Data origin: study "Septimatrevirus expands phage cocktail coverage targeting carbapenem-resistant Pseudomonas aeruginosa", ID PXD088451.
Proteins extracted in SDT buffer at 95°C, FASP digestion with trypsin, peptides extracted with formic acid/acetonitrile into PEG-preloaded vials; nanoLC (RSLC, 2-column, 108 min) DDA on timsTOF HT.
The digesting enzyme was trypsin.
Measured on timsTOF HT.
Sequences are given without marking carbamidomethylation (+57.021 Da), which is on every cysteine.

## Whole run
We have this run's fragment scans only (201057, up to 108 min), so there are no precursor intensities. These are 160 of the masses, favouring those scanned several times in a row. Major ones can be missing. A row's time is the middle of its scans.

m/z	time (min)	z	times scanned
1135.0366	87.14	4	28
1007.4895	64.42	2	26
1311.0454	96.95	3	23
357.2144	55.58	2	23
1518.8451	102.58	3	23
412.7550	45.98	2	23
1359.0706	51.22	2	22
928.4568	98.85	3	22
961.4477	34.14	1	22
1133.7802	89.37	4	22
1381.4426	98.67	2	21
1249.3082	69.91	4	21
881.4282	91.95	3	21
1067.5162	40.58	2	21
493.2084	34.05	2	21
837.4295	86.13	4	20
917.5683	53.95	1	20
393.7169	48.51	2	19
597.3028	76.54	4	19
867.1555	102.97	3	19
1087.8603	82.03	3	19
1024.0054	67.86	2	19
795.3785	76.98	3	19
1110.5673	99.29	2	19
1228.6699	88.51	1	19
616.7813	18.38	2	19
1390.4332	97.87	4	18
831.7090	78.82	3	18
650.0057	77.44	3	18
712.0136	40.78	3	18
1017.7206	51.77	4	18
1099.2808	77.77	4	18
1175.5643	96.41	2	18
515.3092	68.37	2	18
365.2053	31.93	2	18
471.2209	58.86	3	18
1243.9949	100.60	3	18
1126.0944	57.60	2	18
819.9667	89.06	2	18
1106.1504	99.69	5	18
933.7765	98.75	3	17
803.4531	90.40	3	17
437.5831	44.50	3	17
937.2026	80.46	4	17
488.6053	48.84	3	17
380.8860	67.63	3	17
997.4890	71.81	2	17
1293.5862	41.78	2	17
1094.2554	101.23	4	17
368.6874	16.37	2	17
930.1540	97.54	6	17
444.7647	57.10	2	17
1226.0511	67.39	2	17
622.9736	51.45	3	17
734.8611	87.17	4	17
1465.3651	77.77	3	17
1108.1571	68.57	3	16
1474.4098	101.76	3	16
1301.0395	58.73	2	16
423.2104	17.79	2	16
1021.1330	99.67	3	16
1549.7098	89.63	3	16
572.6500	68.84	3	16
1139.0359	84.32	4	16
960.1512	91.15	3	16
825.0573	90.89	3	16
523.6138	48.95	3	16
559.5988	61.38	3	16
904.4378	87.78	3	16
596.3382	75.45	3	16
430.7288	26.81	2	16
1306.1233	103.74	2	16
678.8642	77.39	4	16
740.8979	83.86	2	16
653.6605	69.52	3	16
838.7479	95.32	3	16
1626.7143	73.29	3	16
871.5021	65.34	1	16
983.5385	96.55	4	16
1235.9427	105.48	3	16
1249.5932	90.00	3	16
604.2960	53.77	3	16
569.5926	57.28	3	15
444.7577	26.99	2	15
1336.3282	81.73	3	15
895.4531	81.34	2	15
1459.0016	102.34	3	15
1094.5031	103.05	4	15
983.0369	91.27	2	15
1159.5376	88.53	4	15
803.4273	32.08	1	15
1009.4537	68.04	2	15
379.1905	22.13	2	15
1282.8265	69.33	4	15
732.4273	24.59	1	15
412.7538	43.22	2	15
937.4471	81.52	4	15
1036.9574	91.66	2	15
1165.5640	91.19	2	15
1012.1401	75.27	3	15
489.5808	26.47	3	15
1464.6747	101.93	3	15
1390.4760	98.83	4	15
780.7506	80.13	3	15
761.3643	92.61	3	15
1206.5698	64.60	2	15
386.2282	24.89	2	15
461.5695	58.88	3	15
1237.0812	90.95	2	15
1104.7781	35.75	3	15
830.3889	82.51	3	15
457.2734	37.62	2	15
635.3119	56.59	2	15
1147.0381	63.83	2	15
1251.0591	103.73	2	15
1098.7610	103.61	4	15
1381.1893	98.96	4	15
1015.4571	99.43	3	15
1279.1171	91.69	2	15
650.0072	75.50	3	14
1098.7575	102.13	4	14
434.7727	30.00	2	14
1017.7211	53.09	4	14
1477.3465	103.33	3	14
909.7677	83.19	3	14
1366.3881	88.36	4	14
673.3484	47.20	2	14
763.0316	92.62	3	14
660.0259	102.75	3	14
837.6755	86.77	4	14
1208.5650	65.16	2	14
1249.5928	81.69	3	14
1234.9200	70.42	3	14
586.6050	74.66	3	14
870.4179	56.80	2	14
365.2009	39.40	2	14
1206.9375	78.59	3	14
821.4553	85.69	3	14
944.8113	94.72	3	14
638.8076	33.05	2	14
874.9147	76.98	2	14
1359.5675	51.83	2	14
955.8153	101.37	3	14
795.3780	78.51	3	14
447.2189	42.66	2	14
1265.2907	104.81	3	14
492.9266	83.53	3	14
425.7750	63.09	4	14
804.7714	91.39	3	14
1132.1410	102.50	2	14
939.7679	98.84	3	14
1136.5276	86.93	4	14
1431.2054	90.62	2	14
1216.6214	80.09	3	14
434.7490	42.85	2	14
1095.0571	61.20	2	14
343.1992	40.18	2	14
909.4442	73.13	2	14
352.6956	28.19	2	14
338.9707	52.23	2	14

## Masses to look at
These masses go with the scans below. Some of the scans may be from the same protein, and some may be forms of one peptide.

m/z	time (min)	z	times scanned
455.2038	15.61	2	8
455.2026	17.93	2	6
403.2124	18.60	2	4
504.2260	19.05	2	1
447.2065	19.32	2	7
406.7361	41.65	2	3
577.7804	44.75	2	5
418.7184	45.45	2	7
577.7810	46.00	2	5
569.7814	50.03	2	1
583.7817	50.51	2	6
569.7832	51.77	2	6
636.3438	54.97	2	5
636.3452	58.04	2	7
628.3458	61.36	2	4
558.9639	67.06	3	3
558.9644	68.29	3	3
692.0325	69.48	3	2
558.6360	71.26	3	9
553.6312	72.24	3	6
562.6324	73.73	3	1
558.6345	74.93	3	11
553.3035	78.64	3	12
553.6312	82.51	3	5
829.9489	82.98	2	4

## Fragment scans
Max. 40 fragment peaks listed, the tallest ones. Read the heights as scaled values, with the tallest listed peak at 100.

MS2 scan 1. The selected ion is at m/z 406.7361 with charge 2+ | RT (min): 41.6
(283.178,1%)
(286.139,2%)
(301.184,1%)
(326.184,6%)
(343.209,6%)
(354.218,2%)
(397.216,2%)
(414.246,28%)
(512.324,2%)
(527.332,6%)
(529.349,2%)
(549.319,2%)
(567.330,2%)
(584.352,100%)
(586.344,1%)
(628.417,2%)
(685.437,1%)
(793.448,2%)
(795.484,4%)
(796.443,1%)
Potential peptides:
1) DIGIAPAR	confident
Labelled peaks: 343.21 [y3], 414.25 [y4], 527.33 [y5], 584.35 [y6], 286.14 [b3], 326.18 [y3-NH3], 397.22 [y4-NH3], 567.33 [y6-NH3]

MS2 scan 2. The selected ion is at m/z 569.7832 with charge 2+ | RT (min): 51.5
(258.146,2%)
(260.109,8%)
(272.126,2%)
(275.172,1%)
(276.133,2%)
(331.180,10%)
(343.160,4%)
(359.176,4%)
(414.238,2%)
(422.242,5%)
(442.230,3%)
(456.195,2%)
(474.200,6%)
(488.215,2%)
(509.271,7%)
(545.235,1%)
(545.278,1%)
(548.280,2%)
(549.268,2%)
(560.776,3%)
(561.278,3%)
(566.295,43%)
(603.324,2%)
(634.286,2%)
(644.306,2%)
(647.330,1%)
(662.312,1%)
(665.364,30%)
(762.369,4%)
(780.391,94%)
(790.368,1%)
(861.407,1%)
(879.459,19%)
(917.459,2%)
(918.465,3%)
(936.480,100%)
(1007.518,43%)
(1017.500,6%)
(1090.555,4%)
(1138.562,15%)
Potential peptides:
1) MAGVDVGSFQK	confident
Labelled peaks: 275.17 [y2], 422.24 [y3], 509.27 [y4], 566.30 [y5], 665.36 [y6], 780.39 [y7], 879.46 [y8], 936.48 [y9], 1007.52 [y10], 260.11 [b3], 359.18 [b4], 474.20 [b5], 258.15 [y2-NH3], 548.28 [y5-H2O], 549.27 [y5-NH3], 918.47 [y9-H2O], 456.20 [b5-H2O], 331.18 [a4], 560.78 [p-H2O^2], 1138.56 [p], 272.13 [int GVD], 276.13 [int FQ], 343.16 [int AGVD], 561.28 [p-H2O^2 iso1]

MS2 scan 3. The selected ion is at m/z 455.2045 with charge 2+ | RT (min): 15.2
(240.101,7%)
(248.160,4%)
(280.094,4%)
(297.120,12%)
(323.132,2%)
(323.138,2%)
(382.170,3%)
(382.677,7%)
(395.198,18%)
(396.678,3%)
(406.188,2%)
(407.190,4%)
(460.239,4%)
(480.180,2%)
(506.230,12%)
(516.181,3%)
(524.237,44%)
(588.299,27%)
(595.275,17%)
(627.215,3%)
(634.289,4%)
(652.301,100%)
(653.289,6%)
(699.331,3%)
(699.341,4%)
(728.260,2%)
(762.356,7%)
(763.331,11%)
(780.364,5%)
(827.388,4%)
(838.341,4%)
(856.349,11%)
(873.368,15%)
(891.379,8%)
Potential peptides:
1) EQGAEM[Oxidation]TK	confident
Labelled peaks: 248.16 [y2], 395.20 [y3], 524.24 [y4], 595.28 [y5], 652.30 [y6], 780.36 [y7], 460.24 [y4-CH4SO], 506.23 [y4-H2O], 588.30 [y6-CH4SO], 634.29 [y6-H2O], 762.36 [y7-H2O], 763.33 [y7-NH3], 382.17 [y7-NH3^2], 240.10 [b2-H2O], 297.12 [b3-H2O]

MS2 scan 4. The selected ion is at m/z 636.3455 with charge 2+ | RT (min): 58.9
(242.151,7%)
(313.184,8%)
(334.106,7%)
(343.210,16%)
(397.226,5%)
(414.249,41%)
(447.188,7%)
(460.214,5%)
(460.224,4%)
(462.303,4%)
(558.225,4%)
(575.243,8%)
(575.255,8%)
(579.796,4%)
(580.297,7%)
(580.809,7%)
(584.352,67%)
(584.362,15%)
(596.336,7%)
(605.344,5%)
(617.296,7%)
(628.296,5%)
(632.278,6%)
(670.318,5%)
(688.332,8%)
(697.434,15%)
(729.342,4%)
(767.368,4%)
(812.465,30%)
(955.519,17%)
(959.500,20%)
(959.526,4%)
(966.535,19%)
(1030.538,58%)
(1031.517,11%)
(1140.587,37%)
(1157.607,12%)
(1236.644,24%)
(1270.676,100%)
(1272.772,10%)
Compared with scan 1, the neutral mass is about 459.22 Da heavier. Shared peaks include scan 1's y3, y4 and y6.
Potential peptides:
1) IQAM[Oxidation]DIGIAPAR	confident
Labelled peaks: 343.21 [y3], 414.25 [y4], 584.35 [y6], 697.43 [y7], 812.47 [y8], 959.50 [y9], 1030.54 [y10], 579.80 [y11^2], 242.15 [b2], 313.18 [b3], 460.22 [b4], 575.26 [b5], 688.33 [b6], 397.23 [y4-NH3], 966.54 [y10-CH4SO], 1140.59 [y11-H2O], 558.23 [b5-NH3], 670.32 [b6-H2O], 334.11 [int AM[Oxidation]D]

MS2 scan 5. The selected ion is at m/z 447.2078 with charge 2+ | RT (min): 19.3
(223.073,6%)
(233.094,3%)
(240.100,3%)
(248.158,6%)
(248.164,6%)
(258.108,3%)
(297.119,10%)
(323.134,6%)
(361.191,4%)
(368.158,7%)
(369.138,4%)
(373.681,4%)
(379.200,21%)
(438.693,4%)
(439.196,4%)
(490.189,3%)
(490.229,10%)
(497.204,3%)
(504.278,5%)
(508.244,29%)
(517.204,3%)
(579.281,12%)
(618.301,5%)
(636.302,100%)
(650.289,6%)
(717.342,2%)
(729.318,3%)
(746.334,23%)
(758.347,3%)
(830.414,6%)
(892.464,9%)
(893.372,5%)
Compared with scan 3, the neutral mass is about 15.99 Da lighter. The peaks in common include scan 3's y2. Shifted by that mass: that scan's y3 to 379.20, y4 to 508.24, y5 to 579.28, y6 to 636.30.
Potential peptides:
1) EQGAEMTK	confident
Labelled peaks: 248.16 [y2], 379.20 [y3], 508.24 [y4], 579.28 [y5], 636.30 [y6], 258.11 [b2], 361.19 [y3-H2O], 490.23 [y4-H2O], 373.68 [y7-H2O^2], 240.10 [b2-H2O], 297.12 [b3-H2O], 368.16 [b4-H2O], 369.14 [b4-NH3], 497.20 [b5-H2O], 438.69 [p-NH3^2], 233.09 [int MT], 439.20 [p-NH3^2 iso1]

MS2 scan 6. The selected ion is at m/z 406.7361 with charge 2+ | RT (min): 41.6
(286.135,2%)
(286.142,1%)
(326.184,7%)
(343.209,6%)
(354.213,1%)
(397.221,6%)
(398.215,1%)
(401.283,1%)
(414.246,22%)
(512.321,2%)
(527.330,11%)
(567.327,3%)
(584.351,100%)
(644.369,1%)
Same precursor as scan 1 and at about the same time. The peaks in common include scan 1's b3, y3, y4, y5 and y6.
Potential peptides:
1) DIGIAPAR	confident
Labelled peaks: 343.21 [y3], 414.25 [y4], 527.33 [y5], 584.35 [y6], 286.14 [b3], 326.18 [y3-NH3], 397.22 [y4-NH3], 567.33 [y6-NH3]

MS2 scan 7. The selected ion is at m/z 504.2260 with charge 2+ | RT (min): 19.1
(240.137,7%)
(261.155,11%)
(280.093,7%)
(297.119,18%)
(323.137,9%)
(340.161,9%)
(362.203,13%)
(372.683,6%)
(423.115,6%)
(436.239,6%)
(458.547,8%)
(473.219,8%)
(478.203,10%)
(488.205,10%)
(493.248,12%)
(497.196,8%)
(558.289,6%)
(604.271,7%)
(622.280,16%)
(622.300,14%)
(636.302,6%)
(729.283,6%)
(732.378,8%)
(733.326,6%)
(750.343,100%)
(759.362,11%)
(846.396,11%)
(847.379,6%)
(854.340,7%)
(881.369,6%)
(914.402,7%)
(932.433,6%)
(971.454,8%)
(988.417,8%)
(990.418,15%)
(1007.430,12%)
Against scan 5, the neutral mass is about 114.04 Da heavier. Moved by the same mass: scan 5's y2 to 362.20 (y3 here), y4 to 622.28 (y5 here), y6 to 750.34 (y7 here).
Potential peptides:
1) EQGAEMTKN	confident
Labelled peaks: 261.16 [y2], 362.20 [y3], 622.28 [y5], 750.34 [y7], 604.27 [y5-H2O], 297.12 [b3-H2O], 497.20 [b5-H2O], 729.28 [b7-H2O]

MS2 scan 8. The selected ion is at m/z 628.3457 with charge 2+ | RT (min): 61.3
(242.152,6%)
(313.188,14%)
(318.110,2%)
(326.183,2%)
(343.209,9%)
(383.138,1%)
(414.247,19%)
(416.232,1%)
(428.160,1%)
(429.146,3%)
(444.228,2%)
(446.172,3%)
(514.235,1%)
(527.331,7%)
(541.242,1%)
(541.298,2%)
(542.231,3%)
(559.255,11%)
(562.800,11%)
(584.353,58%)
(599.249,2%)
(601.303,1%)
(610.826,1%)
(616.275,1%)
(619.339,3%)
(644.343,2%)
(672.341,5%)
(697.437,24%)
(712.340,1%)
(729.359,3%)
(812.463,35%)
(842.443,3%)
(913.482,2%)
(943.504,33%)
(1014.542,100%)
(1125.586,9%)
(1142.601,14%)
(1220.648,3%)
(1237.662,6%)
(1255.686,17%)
Against scan 4, this peptide measures about 16.00 Da lighter. Recurring here: that scan's b2, b3, y3, y4, y6, y7 and y8. Moved by the same mass: that scan's b4 to 444.23, b5 to 559.26, b6 to 672.34, y9 to 943.50, y10 to 1014.54.
Potential peptides:
1) IQAMDIGIAPAR	confident
Labelled peaks: 343.21 [y3], 414.25 [y4], 527.33 [y5], 584.35 [y6], 697.44 [y7], 812.46 [y8], 943.50 [y9], 1014.54 [y10], 1142.60 [y11], 242.15 [b2], 313.19 [b3], 444.23 [b4], 559.26 [b5], 672.34 [b6], 729.36 [b7], 842.44 [b8], 913.48 [b9], 326.18 [y3-NH3], 562.80 [y11-H2O^2], 541.24 [b5-H2O], 542.23 [b5-NH3], 712.34 [b7-NH3], 416.23 [a4], 644.34 [a6], 619.34 [p-H2O^2], 1255.69 [p], 318.11 [int AMD], 446.17 [int QAMD]

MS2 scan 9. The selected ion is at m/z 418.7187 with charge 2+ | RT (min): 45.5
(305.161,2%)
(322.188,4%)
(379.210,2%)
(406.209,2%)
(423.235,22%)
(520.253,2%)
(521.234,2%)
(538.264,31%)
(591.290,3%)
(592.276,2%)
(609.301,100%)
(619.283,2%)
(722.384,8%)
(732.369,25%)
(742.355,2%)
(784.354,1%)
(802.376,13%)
Potential peptides:
1) NLADTFR	confident
Labelled peaks: 322.19 [y2], 423.24 [y3], 538.26 [y4], 609.30 [y5], 722.38 [y6], 305.16 [y2-NH3], 406.21 [y3-NH3], 520.25 [y4-H2O], 521.23 [y4-NH3], 591.29 [y5-H2O], 592.28 [y5-NH3]

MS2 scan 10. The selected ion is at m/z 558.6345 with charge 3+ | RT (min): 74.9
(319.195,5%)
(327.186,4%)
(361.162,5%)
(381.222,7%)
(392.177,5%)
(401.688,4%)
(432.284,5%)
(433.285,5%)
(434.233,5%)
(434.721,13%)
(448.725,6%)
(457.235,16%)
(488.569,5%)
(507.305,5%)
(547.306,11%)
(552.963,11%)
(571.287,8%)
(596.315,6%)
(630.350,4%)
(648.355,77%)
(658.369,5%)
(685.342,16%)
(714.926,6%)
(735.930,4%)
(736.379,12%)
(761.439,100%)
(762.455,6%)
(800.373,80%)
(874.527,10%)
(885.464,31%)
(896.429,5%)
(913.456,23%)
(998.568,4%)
Potential peptides:
1) GM[Oxidation]RPLNDIITDLATK	confident
Labelled peaks: 319.20 [y3], 432.28 [y4], 547.31 [y5], 648.36 [y6], 761.44 [y7], 381.22 [y7^2], 874.53 [y8], 361.16 [b3], 685.34 [b6], 800.37 [b7], 913.46 [b8], 457.24 [b8^2], 630.35 [y6-H2O], 507.31 [b5-CH4SO], 392.18 [b7-NH3^2], 896.43 [b8-NH3], 448.73 [b8-NH3^2], 885.46 [a8], 552.96 [p-NH3^3]

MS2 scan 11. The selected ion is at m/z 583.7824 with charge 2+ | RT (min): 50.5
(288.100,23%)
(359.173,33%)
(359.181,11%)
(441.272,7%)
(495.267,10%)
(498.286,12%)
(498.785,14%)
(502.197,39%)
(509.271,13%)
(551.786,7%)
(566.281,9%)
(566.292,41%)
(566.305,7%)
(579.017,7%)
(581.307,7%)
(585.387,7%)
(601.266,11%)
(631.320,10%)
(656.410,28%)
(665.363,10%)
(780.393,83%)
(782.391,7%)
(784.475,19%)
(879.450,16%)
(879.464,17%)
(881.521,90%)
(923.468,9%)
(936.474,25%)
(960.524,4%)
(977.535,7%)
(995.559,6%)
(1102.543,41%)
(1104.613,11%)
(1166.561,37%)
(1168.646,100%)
Compared with scan 2, this peptide measures about 28.00 Da heavier. Recurring here: scan 2's y4, y5, y6, y7, y8 and y9. Moved by the same mass: scan 2's b3 to 288.10, b5 to 502.20.
Potential peptides:
1) [Formyl]-MAGVDVGSFQK	probable
Labelled peaks: 509.27 [y4], 566.29 [y5], 665.36 [y6], 780.39 [y7], 879.46 [y8], 936.47 [y9], 288.10 [b3], 502.20 [b5], 601.27 [b6]

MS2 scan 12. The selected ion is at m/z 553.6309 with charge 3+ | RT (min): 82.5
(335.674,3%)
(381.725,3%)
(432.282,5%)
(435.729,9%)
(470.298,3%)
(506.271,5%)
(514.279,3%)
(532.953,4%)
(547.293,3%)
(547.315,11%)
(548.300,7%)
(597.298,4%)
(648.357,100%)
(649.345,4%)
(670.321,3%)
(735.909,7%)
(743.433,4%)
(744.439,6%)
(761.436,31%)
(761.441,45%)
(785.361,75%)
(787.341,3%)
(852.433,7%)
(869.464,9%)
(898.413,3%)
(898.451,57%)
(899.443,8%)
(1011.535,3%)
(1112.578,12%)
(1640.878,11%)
Relative to scan 10, this peptide measures about 15.01 Da lighter. The peaks in common include scan 10's y4, y5, y6 and y7. Shifted by that mass: that scan's b6 to 670.32, b7 to 785.36, b8 to 898.45.
Potential peptides:
1) GMRPLN[Deamidated]DIITDLATK	probable
Labelled peaks: 432.28 [y4], 547.32 [y5], 648.36 [y6], 761.44 [y7], 735.91 [y13^2], 670.32 [b6], 335.67 [b6^2], 785.36 [b7], 898.45 [b8], 1011.54 [b9], 506.27 [b9^2], 1112.58 [b10], 743.43 [y7-H2O], 649.35 [y12-NH3^2]

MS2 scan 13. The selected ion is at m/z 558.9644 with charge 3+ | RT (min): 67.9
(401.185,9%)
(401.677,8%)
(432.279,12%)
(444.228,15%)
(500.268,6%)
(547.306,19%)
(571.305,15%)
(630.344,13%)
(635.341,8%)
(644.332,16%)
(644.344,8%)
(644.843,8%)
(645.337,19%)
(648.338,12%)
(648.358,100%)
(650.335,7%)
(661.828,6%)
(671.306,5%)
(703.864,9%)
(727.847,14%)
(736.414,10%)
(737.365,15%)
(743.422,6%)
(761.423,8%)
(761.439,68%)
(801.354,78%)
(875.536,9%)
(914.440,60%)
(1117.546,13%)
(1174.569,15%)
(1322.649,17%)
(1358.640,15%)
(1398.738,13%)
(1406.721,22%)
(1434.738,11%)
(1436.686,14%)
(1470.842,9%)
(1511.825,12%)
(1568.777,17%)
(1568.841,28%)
Against scan 10, this peptide measures about 0.99 Da heavier. The peaks in common include that scan's y4, y5, y6 and y7. Moved by the same mass: that scan's b7 to 801.35, b8 to 914.44.
Potential peptides:
1) GM[Oxidation]RPLN[Deamidated]DIITDLATK	probable
Labelled peaks: 432.28 [y4], 547.31 [y5], 648.36 [y6], 761.44 [y7], 1470.84 [y13], 571.31 [b5], 801.35 [b7], 401.19 [b7^2], 914.44 [b8], 630.34 [y6-H2O], 743.42 [y7-H2O]

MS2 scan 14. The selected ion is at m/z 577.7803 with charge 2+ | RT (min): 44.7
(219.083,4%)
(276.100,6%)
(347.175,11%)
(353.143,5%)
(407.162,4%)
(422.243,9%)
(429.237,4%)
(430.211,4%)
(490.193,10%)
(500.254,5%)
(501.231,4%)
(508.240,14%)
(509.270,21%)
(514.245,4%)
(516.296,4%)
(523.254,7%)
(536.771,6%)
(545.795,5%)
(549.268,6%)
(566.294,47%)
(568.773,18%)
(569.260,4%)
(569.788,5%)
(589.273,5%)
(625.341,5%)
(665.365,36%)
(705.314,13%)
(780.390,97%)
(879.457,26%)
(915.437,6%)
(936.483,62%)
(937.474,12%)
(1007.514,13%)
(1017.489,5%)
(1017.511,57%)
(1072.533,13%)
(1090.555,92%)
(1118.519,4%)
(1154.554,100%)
Against scan 2, the neutral mass is about 15.99 Da heavier. Shared peaks include scan 2's y3, y4, y5, y6, y7, y8, y9 and y10. Shifted by that mass: scan 2's b3 to 276.10, b5 to 490.19.
Potential peptides:
1) M[Oxidation]AGVDVGSFQK	confident
Labelled peaks: 422.24 [y3], 509.27 [y4], 566.29 [y5], 665.37 [y6], 780.39 [y7], 879.46 [y8], 936.48 [y9], 1007.51 [y10], 219.08 [b2], 276.10 [b3], 490.19 [b5], 589.27 [b6], 549.27 [y5-NH3], 568.77 [p-H2O^2], 569.26 [p-NH3^2], 1154.55 [p]

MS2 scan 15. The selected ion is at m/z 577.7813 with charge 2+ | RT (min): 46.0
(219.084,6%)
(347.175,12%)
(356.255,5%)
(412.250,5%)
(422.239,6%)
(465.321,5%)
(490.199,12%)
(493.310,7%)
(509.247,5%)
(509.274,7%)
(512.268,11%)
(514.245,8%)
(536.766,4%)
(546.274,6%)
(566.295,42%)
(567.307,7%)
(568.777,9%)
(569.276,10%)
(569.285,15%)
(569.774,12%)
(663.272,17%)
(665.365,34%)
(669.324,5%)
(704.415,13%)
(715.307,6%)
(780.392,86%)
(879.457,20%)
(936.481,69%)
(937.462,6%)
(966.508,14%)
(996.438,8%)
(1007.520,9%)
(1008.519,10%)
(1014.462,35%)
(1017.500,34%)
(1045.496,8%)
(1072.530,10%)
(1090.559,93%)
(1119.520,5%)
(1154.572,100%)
Same precursor as scan 14. Recurring here: scan 14's y3, y4, y5, y6, y7, y8, y9 and y10.
Potential peptides:
1) M[Oxidation]AGVDVGSFQK	confident
Labelled peaks: 422.24 [y3], 509.27 [y4], 566.30 [y5], 665.37 [y6], 780.39 [y7], 879.46 [y8], 936.48 [y9], 1007.52 [y10], 219.08 [b2], 490.20 [b5], 669.32 [b8-CH4SO], 715.31 [b8-H2O], 568.78 [p-H2O^2], 569.28 [p-H2O^2 iso1], 569.77 [p-H2O^2 iso2], 1008.52 [y10 iso1]

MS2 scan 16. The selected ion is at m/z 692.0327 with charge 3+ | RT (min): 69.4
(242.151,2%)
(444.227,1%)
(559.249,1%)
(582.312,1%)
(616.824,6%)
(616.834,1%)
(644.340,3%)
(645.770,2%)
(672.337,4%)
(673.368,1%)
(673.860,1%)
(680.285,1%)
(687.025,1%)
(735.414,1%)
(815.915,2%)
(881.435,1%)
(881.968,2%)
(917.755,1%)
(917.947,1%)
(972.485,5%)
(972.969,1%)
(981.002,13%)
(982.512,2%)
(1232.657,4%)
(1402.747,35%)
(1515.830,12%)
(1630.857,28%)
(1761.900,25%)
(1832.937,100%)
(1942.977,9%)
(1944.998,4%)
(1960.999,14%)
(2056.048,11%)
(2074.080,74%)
Relative to scan 8, the neutral mass is about 818.40 Da heavier. Shared peaks include scan 8's b2, b4, b5 and b6. Shifted by that mass: that scan's y4 to 1232.66 (y10 here), y6 to 1402.75 (y12 here), y7 to 1515.83 (y13 here), y8 to 1630.86 (y14 here), y9 to 1761.90 (y15 here).
Potential peptides:
1) IQAMDIGIAPARLEEYQR	probable
Labelled peaks: 1232.66 [y10], 616.82 [y10^2], 673.37 [y11^2], 1402.75 [y12], 1515.83 [y13], 1630.86 [y14], 1761.90 [y15], 1832.94 [y16], 1961.00 [y17], 981.00 [y17^2], 242.15 [b2], 444.23 [b4], 559.25 [b5], 672.34 [b6], 1942.98 [y17-H2O], 972.49 [y17-NH3^2], 2074.08 [p]

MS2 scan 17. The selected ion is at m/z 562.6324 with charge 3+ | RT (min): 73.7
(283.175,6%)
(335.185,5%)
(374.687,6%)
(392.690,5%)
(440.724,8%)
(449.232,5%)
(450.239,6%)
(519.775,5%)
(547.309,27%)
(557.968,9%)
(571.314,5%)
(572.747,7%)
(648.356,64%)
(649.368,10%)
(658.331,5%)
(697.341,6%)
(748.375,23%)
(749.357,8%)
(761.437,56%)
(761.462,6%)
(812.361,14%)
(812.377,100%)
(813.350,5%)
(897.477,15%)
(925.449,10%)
Potential peptides:
1) [Formyl]-GMRPLNDIITDLATK	unlikely
Labelled peaks: 547.31 [y5], 648.36 [y6], 761.44 [y7], 697.34 [b6], 812.38 [b7], 925.45 [b8], 519.78 [b9^2]

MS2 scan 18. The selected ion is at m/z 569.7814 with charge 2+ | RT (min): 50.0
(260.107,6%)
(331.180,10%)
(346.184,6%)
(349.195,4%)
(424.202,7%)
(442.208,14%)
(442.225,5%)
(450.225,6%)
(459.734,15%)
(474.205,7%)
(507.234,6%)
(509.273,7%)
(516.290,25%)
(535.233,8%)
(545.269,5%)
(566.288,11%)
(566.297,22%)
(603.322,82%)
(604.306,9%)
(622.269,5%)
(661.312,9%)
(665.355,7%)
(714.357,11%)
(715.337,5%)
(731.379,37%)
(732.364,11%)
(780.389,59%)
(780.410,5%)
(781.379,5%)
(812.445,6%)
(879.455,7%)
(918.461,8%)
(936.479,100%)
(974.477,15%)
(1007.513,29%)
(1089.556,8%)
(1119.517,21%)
Same precursor as scan 2, but 2 min earlier. Recurring here: scan 2's b5, y4, y5, y6, y7, y8, y9 and y10.
Potential peptides:
1) MAGVDVGSFQK	confident
Labelled peaks: 509.27 [y4], 566.30 [y5], 665.36 [y6], 780.39 [y7], 879.46 [y8], 936.48 [y9], 1007.51 [y10], 260.11 [b3], 474.21 [b5], 918.46 [y9-H2O], 459.73 [y9-H2O^2]

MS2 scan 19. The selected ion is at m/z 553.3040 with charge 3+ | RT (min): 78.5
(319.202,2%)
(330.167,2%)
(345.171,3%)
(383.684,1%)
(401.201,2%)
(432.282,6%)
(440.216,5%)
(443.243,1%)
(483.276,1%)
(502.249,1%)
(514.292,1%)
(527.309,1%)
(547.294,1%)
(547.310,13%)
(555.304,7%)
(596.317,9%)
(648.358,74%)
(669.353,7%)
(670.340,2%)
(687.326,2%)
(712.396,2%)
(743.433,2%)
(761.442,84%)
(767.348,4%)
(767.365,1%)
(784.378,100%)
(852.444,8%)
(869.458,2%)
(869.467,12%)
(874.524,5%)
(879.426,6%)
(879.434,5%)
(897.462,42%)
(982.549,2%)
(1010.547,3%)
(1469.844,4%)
Against scan 12, this peptide measures about 0.98 Da lighter. Recurring here: that scan's y4, y5, y6 and y7. Moved by the same mass: scan 12's b6 to 669.35, b7 to 784.38, b8 to 897.46, b9 to 1010.55.
Potential peptides:
1) GMRPLNDIITDLATK	confident
Labelled peaks: 319.20 [y3], 432.28 [y4], 547.31 [y5], 648.36 [y6], 761.44 [y7], 874.52 [y8], 1469.84 [y13], 345.17 [b3], 555.30 [b5], 669.35 [b6], 784.38 [b7], 897.46 [b8], 1010.55 [b9], 743.43 [y7-H2O], 767.35 [b7-NH3], 383.68 [b7-H2O^2], 527.31 [a5], 869.47 [a8], 982.55 [a9], 330.17 [int ITD], 401.20 [int TDLA], 440.22 [int PLND]

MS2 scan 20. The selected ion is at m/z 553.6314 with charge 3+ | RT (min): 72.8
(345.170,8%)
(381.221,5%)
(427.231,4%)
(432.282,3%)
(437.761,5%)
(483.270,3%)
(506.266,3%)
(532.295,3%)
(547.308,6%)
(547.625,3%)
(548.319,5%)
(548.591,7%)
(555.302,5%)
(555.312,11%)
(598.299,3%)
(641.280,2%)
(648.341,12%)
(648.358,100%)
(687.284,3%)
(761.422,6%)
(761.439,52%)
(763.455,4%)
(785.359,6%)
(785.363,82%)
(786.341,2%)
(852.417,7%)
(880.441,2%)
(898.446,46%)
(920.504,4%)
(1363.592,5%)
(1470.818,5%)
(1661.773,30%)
Same precursor as scan 12, but 10 min earlier. Shared peaks include scan 12's b7, b8, b9^2, y4, y5, y6 and y7.
Potential peptides:
1) GMRPLN[Deamidated]DIITDLATK	probable
Labelled peaks: 432.28 [y4], 547.31 [y5], 648.36 [y6], 761.44 [y7], 381.22 [y7^2], 437.76 [y8^2], 1470.82 [y13], 345.17 [b3], 555.31 [b5], 785.36 [b7], 898.45 [b8], 506.27 [b9^2], 880.44 [b8-H2O], 547.63 [p-H2O^3]

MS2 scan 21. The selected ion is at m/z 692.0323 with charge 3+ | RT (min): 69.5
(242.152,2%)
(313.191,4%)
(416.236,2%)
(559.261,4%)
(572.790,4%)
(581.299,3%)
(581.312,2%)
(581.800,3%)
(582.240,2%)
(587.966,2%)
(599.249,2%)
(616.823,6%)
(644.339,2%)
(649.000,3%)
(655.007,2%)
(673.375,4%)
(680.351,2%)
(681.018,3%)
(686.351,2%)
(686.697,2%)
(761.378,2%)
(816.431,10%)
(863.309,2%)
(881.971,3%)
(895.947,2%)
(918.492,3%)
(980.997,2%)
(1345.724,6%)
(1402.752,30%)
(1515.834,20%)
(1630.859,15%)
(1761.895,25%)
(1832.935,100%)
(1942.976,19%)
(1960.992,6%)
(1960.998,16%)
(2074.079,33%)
The same precursor as scan 16 and at about the same time. Shared peaks include that scan's y11^2, y12, y13, y14, y15, y16, y17 and y17^2.
Potential peptides:
1) IQAMDIGIAPARLEEYQR	confident
Labelled peaks: 581.30 [y9^2], 616.82 [y10^2], 1345.72 [y11], 673.38 [y11^2], 1402.75 [y12], 1515.83 [y13], 1630.86 [y14], 1761.90 [y15], 1832.94 [y16], 1960.99 [y17], 981.00 [y17^2], 242.15 [b2], 313.19 [b3], 559.26 [b5], 572.79 [y9-NH3^2], 1942.98 [y17-H2O], 686.35 [p-NH3^3], 2074.08 [p], 581.80 [y9^2 iso1]

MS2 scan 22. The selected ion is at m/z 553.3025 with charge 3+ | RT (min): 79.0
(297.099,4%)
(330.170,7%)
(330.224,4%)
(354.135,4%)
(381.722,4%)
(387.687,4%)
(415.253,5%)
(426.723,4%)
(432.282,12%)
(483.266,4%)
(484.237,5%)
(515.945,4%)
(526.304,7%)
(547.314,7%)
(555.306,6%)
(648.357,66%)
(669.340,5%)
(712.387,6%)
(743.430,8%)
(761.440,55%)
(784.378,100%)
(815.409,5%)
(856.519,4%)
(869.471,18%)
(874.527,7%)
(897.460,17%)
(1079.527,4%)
The same precursor as scan 19 and at about the same time. Recurring here: scan 19's b5, b7, b8, y4, y5, y6, y7 and y8.
Potential peptides:
1) GMRPLNDIITDLATK	confident
Labelled peaks: 432.28 [y4], 547.31 [y5], 648.36 [y6], 761.44 [y7], 874.53 [y8], 555.31 [b5], 784.38 [b7], 897.46 [b8], 415.25 [y4-NH3], 743.43 [y7-H2O], 856.52 [y8-H2O], 869.47 [a8]

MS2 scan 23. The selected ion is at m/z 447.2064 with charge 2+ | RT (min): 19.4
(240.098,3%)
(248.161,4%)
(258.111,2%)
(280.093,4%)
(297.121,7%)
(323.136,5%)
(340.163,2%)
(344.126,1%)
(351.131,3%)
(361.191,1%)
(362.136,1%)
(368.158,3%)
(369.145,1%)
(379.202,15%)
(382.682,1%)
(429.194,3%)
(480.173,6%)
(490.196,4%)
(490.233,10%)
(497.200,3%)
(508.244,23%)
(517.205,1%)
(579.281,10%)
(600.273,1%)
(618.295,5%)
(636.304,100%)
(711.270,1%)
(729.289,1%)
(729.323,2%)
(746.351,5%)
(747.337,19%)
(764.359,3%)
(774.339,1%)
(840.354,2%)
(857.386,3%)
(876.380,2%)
The same precursor as scan 5 and at about the same time. Shared peaks include scan 5's b2, y2, y3, y4, y5 and y6.
Potential peptides:
1) EQGAEMTK	confident
Labelled peaks: 248.16 [y2], 379.20 [y3], 508.24 [y4], 579.28 [y5], 636.30 [y6], 764.36 [y7], 382.68 [y7^2], 258.11 [b2], 361.19 [y3-H2O], 490.23 [y4-H2O], 618.30 [y6-H2O], 746.35 [y7-H2O], 747.34 [y7-NH3], 240.10 [b2-H2O], 297.12 [b3-H2O], 368.16 [b4-H2O], 369.15 [b4-NH3], 497.20 [b5-H2O], 729.29 [b7-H2O], 344.13 [int EMT-H2O], 362.14 [int EMT]

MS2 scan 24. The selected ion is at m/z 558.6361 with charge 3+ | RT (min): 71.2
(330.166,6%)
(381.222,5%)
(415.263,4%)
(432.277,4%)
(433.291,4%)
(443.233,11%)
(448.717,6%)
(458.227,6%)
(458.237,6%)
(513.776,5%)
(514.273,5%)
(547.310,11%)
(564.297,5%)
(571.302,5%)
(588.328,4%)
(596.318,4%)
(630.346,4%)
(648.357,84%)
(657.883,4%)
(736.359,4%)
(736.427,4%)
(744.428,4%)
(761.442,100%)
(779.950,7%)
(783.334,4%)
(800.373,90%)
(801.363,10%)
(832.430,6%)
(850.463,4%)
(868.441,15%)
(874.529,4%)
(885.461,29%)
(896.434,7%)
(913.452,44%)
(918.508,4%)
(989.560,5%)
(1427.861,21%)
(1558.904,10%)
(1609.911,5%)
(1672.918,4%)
Same precursor as scan 10, but 4 min earlier. Shared peaks include scan 10's b7, b8, y4, y5, y6, y7, y7^2 and y8.
Potential peptides:
1) GM[Oxidation]RPLNDIITDLATK	confident
Labelled peaks: 432.28 [y4], 547.31 [y5], 648.36 [y6], 761.44 [y7], 381.22 [y7^2], 874.53 [y8], 989.56 [y9], 571.30 [b5], 800.37 [b7], 913.45 [b8], 513.78 [b9^2], 564.30 [b10^2], 415.26 [y4-NH3], 630.35 [y6-H2O], 744.43 [y7-NH3], 783.33 [b7-NH3], 896.43 [b8-NH3], 448.72 [b8-NH3^2], 885.46 [a8], 330.17 [int ITD], 514.27 [b9^2 iso1]

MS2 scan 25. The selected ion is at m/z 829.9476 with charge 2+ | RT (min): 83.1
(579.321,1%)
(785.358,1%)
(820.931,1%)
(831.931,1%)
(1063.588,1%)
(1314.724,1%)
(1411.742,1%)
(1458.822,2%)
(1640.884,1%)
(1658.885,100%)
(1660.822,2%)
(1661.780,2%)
Potential peptides:
1) GMRPLN[Deamidated]DIITDLATK	possible
Labelled peaks: 1314.72 [y12], 785.36 [b7], 1411.74 [b13], 820.93 [p-H2O^2], 1658.89 [p]

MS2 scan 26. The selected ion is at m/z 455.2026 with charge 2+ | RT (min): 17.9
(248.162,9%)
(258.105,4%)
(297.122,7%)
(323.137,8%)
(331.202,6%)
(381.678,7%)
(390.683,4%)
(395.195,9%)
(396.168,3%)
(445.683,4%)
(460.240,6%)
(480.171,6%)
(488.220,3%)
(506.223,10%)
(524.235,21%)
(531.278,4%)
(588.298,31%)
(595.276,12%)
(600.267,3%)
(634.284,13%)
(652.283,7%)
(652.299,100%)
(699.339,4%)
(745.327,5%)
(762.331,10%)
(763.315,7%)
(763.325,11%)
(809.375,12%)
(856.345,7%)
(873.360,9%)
The same precursor as scan 3, but 3 min later. Recurring here: scan 3's y2, y3, y4, y5 and y6.
Potential peptides:
1) EQGAEM[Oxidation]TK	confident
Labelled peaks: 248.16 [y2], 395.20 [y3], 524.24 [y4], 595.28 [y5], 652.30 [y6], 390.68 [y7^2], 258.11 [b2], 460.24 [y4-CH4SO], 506.22 [y4-H2O], 531.28 [y5-CH4SO], 588.30 [y6-CH4SO], 634.28 [y6-H2O], 762.33 [y7-H2O], 763.33 [y7-NH3], 381.68 [y7-H2O^2], 297.12 [b3-H2O]

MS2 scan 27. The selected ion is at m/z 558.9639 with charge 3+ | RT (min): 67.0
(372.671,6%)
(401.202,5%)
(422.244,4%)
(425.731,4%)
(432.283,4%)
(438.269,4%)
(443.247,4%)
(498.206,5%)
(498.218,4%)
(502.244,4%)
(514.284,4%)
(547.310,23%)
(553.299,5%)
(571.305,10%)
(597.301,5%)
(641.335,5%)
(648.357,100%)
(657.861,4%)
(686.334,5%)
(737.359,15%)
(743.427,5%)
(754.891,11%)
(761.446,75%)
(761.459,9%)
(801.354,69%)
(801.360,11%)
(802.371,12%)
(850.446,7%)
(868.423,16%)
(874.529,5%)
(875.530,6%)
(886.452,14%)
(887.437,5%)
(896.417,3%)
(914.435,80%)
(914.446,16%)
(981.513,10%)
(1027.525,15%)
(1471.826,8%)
The same precursor as scan 13. Recurring here: that scan's b5, b7, b8, y4, y5, y6 and y7.
Potential peptides:
1) GM[Oxidation]RPLN[Deamidated]DIITDLATK	probable
Labelled peaks: 432.28 [y4], 547.31 [y5], 648.36 [y6], 761.45 [y7], 874.53 [y8], 657.86 [y12^2], 571.31 [b5], 686.33 [b6], 801.35 [b7], 914.44 [b8], 1027.53 [b9], 743.43 [y7-H2O], 553.30 [b5-H2O], 737.36 [b7-CH4SO], 850.45 [b8-CH4SO], 886.45 [a8], 401.20 [int TDLA], 514.28 [int M[Oxidation]RPL]

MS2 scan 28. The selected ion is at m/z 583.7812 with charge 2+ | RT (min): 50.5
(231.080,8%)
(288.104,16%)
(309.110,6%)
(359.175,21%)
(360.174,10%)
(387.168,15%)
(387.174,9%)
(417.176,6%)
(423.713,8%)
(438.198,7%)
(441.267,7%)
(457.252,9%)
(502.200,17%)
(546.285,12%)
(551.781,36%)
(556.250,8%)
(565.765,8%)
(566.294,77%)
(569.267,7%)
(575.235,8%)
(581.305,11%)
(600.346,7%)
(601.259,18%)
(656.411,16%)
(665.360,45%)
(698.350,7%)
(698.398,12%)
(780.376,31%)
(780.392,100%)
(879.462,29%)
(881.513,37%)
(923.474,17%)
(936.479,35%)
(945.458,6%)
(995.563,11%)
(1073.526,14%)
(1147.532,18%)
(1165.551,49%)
Same precursor as scan 11 and at about the same time. Recurring here: that scan's b3, b5, b6, y5, y6, y7, y8 and y9.
Potential peptides:
1) [Formyl]-MAGVDVGSFQK	likely
Labelled peaks: 566.29 [y5], 665.36 [y6], 780.39 [y7], 879.46 [y8], 936.48 [y9], 231.08 [b2], 288.10 [b3], 387.17 [b4], 502.20 [b5], 601.26 [b6], 359.18 [a4]

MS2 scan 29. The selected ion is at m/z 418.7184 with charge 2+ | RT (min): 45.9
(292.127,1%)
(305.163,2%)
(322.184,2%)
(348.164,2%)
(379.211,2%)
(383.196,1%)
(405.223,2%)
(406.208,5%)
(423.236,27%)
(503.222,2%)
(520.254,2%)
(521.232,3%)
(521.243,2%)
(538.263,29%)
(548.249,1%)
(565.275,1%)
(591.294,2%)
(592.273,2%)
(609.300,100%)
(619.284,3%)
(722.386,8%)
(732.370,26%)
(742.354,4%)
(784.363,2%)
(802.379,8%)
Same precursor as scan 9 and at about the same time. Recurring here: that scan's y3, y4, y5 and y6.
Potential peptides:
1) NLADTFR	confident
Labelled peaks: 423.24 [y3], 538.26 [y4], 609.30 [y5], 722.39 [y6], 305.16 [y2-NH3], 405.22 [y3-H2O], 406.21 [y3-NH3], 520.25 [y4-H2O], 521.23 [y4-NH3], 591.29 [y5-H2O], 592.27 [y5-NH3]

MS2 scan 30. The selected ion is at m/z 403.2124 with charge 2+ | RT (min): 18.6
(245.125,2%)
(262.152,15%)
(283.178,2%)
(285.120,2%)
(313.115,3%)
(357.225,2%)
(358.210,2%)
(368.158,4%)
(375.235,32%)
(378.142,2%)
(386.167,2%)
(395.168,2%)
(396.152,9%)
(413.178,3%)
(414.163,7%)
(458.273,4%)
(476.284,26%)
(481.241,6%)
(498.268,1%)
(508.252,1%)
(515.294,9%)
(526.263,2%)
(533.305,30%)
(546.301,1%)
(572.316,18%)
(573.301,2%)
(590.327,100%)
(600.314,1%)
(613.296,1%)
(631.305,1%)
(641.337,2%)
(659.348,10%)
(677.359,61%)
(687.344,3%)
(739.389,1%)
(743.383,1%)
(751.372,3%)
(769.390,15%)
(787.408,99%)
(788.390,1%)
Potential peptides:
1) QSGGTISR	confident
Labelled peaks: 262.15 [y2], 375.24 [y3], 476.28 [y4], 533.31 [y5], 590.33 [y6], 677.36 [y7], 631.31 [b7], 357.23 [y3-H2O], 358.21 [y3-NH3], 458.27 [y4-H2O], 515.29 [y5-H2O], 572.32 [y6-H2O], 573.30 [y6-NH3], 659.35 [y7-H2O], 313.12 [b4-NH3], 413.18 [b5-H2O], 414.16 [b5-NH3], 526.26 [b6-H2O], 613.30 [b7-H2O], 245.13 [a3]

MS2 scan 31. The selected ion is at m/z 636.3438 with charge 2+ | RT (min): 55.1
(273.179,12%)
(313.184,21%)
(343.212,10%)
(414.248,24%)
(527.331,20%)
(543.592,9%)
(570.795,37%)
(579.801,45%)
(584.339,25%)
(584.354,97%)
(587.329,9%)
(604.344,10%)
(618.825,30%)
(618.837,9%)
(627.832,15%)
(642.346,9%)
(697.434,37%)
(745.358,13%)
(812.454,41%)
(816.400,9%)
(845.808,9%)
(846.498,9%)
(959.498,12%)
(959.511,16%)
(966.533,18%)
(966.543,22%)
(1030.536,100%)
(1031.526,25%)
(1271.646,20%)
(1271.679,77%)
Same precursor as scan 4, but 4 min earlier. The peaks in common include that scan's y3, y4, y6, y7, y8, y9, y10 and y11^2.
Potential peptides:
1) IQAM[Oxidation]DIGIAPAR	confident
Labelled peaks: 343.21 [y3], 414.25 [y4], 527.33 [y5], 584.35 [y6], 697.43 [y7], 812.45 [y8], 959.50 [y9], 1030.54 [y10], 579.80 [y11^2], 313.18 [b3], 745.36 [b7], 966.54 [y10-CH4SO], 570.80 [y11-H2O^2], 604.34 [p-CH4SO^2], 627.83 [p-NH3^2], 1271.68 [p]

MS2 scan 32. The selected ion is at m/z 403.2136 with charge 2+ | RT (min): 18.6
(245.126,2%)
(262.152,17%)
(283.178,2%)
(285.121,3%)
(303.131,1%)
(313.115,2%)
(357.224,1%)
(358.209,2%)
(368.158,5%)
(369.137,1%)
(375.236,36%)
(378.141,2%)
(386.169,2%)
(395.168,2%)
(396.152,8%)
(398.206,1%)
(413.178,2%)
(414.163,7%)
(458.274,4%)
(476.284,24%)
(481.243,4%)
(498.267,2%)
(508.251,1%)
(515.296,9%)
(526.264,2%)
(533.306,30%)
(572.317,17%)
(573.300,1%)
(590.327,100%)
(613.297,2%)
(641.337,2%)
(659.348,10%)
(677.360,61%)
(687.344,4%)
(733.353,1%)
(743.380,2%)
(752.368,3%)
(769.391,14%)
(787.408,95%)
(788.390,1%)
The same precursor as scan 30 and at about the same time. The peaks in common include that scan's y2, y3, y4, y5, y6 and y7.
Potential peptides:
1) QSGGTISR	confident
Labelled peaks: 262.15 [y2], 375.24 [y3], 476.28 [y4], 533.31 [y5], 590.33 [y6], 677.36 [y7], 357.22 [y3-H2O], 358.21 [y3-NH3], 458.27 [y4-H2O], 515.30 [y5-H2O], 572.32 [y6-H2O], 573.30 [y6-NH3], 659.35 [y7-H2O], 313.12 [b4-NH3], 413.18 [b5-H2O], 414.16 [b5-NH3], 526.26 [b6-H2O], 613.30 [b7-H2O], 245.13 [a3], 303.13 [int SGGT]

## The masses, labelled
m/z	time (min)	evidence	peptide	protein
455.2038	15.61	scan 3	EQGAEM[Oxidation]TK	Internal (Core) protein (A0A6M4B765)
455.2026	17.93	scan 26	EQGAEM[Oxidation]TK	Internal (Core) protein (A0A6M4B765)
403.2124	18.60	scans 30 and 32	QSGGTISR	Internal (Core) protein (A0A6M4B765)
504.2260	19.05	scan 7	EQGAEMTKN	Internal (Core) protein (A0A6M4B765)
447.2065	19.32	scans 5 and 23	EQGAEMTK	Internal (Core) protein (A0A6M4B765)
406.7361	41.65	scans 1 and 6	DIGIAPAR	Internal (Core) protein (A0A6M4B765)
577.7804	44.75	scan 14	M[Oxidation]AGVDVGSFQK	Internal (Core) protein (A0A6M4B765)
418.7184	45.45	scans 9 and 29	NLADTFR	Internal (Core) protein (A0A6M4B765)
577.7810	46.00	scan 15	M[Oxidation]AGVDVGSFQK	Internal (Core) protein (A0A6M4B765)
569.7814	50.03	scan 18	MAGVDVGSFQK	Internal (Core) protein (A0A6M4B765)
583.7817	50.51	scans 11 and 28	[Formyl]-MAGVDVGSFQK	Internal (Core) protein (A0A6M4B765)
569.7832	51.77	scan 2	MAGVDVGSFQK	Internal (Core) protein (A0A6M4B765)
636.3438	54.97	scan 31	IQAM[Oxidation]DIGIAPAR	Internal (Core) protein (A0A6M4B765)
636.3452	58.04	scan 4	IQAM[Oxidation]DIGIAPAR	Internal (Core) protein (A0A6M4B765)
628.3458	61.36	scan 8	IQAMDIGIAPAR	Internal (Core) protein (A0A6M4B765)
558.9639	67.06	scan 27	GM[Oxidation]RPLN[Deamidated]DIITDLATK	Internal (Core) protein (A0A6M4B765)
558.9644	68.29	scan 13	GM[Oxidation]RPLN[Deamidated]DIITDLATK	Internal (Core) protein (A0A6M4B765)
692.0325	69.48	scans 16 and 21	IQAMDIGIAPARLEEYQR	Internal (Core) protein (A0A6M4B765)
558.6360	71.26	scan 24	GM[Oxidation]RPLNDIITDLATK	Internal (Core) protein (A0A6M4B765)
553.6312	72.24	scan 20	GMRPLN[Deamidated]DIITDLATK	Internal (Core) protein (A0A6M4B765)
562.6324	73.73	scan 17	[Formyl]-GMRPLNDIITDLATK (only a guess)	Internal (Core) protein (A0A6M4B765), if the peptide is right
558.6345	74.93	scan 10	GM[Oxidation]RPLNDIITDLATK	Internal (Core) protein (A0A6M4B765)
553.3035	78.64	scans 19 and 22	GMRPLNDIITDLATK	Internal (Core) protein (A0A6M4B765)
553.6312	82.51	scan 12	GMRPLN[Deamidated]DIITDLATK	Internal (Core) protein (A0A6M4B765)
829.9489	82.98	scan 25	GMRPLN[Deamidated]DIITDLATK (uncertain)	Internal (Core) protein (A0A6M4B765), if the peptide is right

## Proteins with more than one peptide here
- Scans 1, 2, 3, 4, 5, 6, 7, 8, 9, 10, 11, 12, 13, 14, 15, 16, 18, 19, 20, 21, 22, 23, 24, 26, 27, 29, 30, 31 and 32: 9 peptides of Internal (Core) protein (A0A6M4B765, Pseudomonas phage Epa15). These scans cover residues 105-122, 127-149 and 167-192 of its 858 residues. Scans 17, 25 and 28 may belong here too.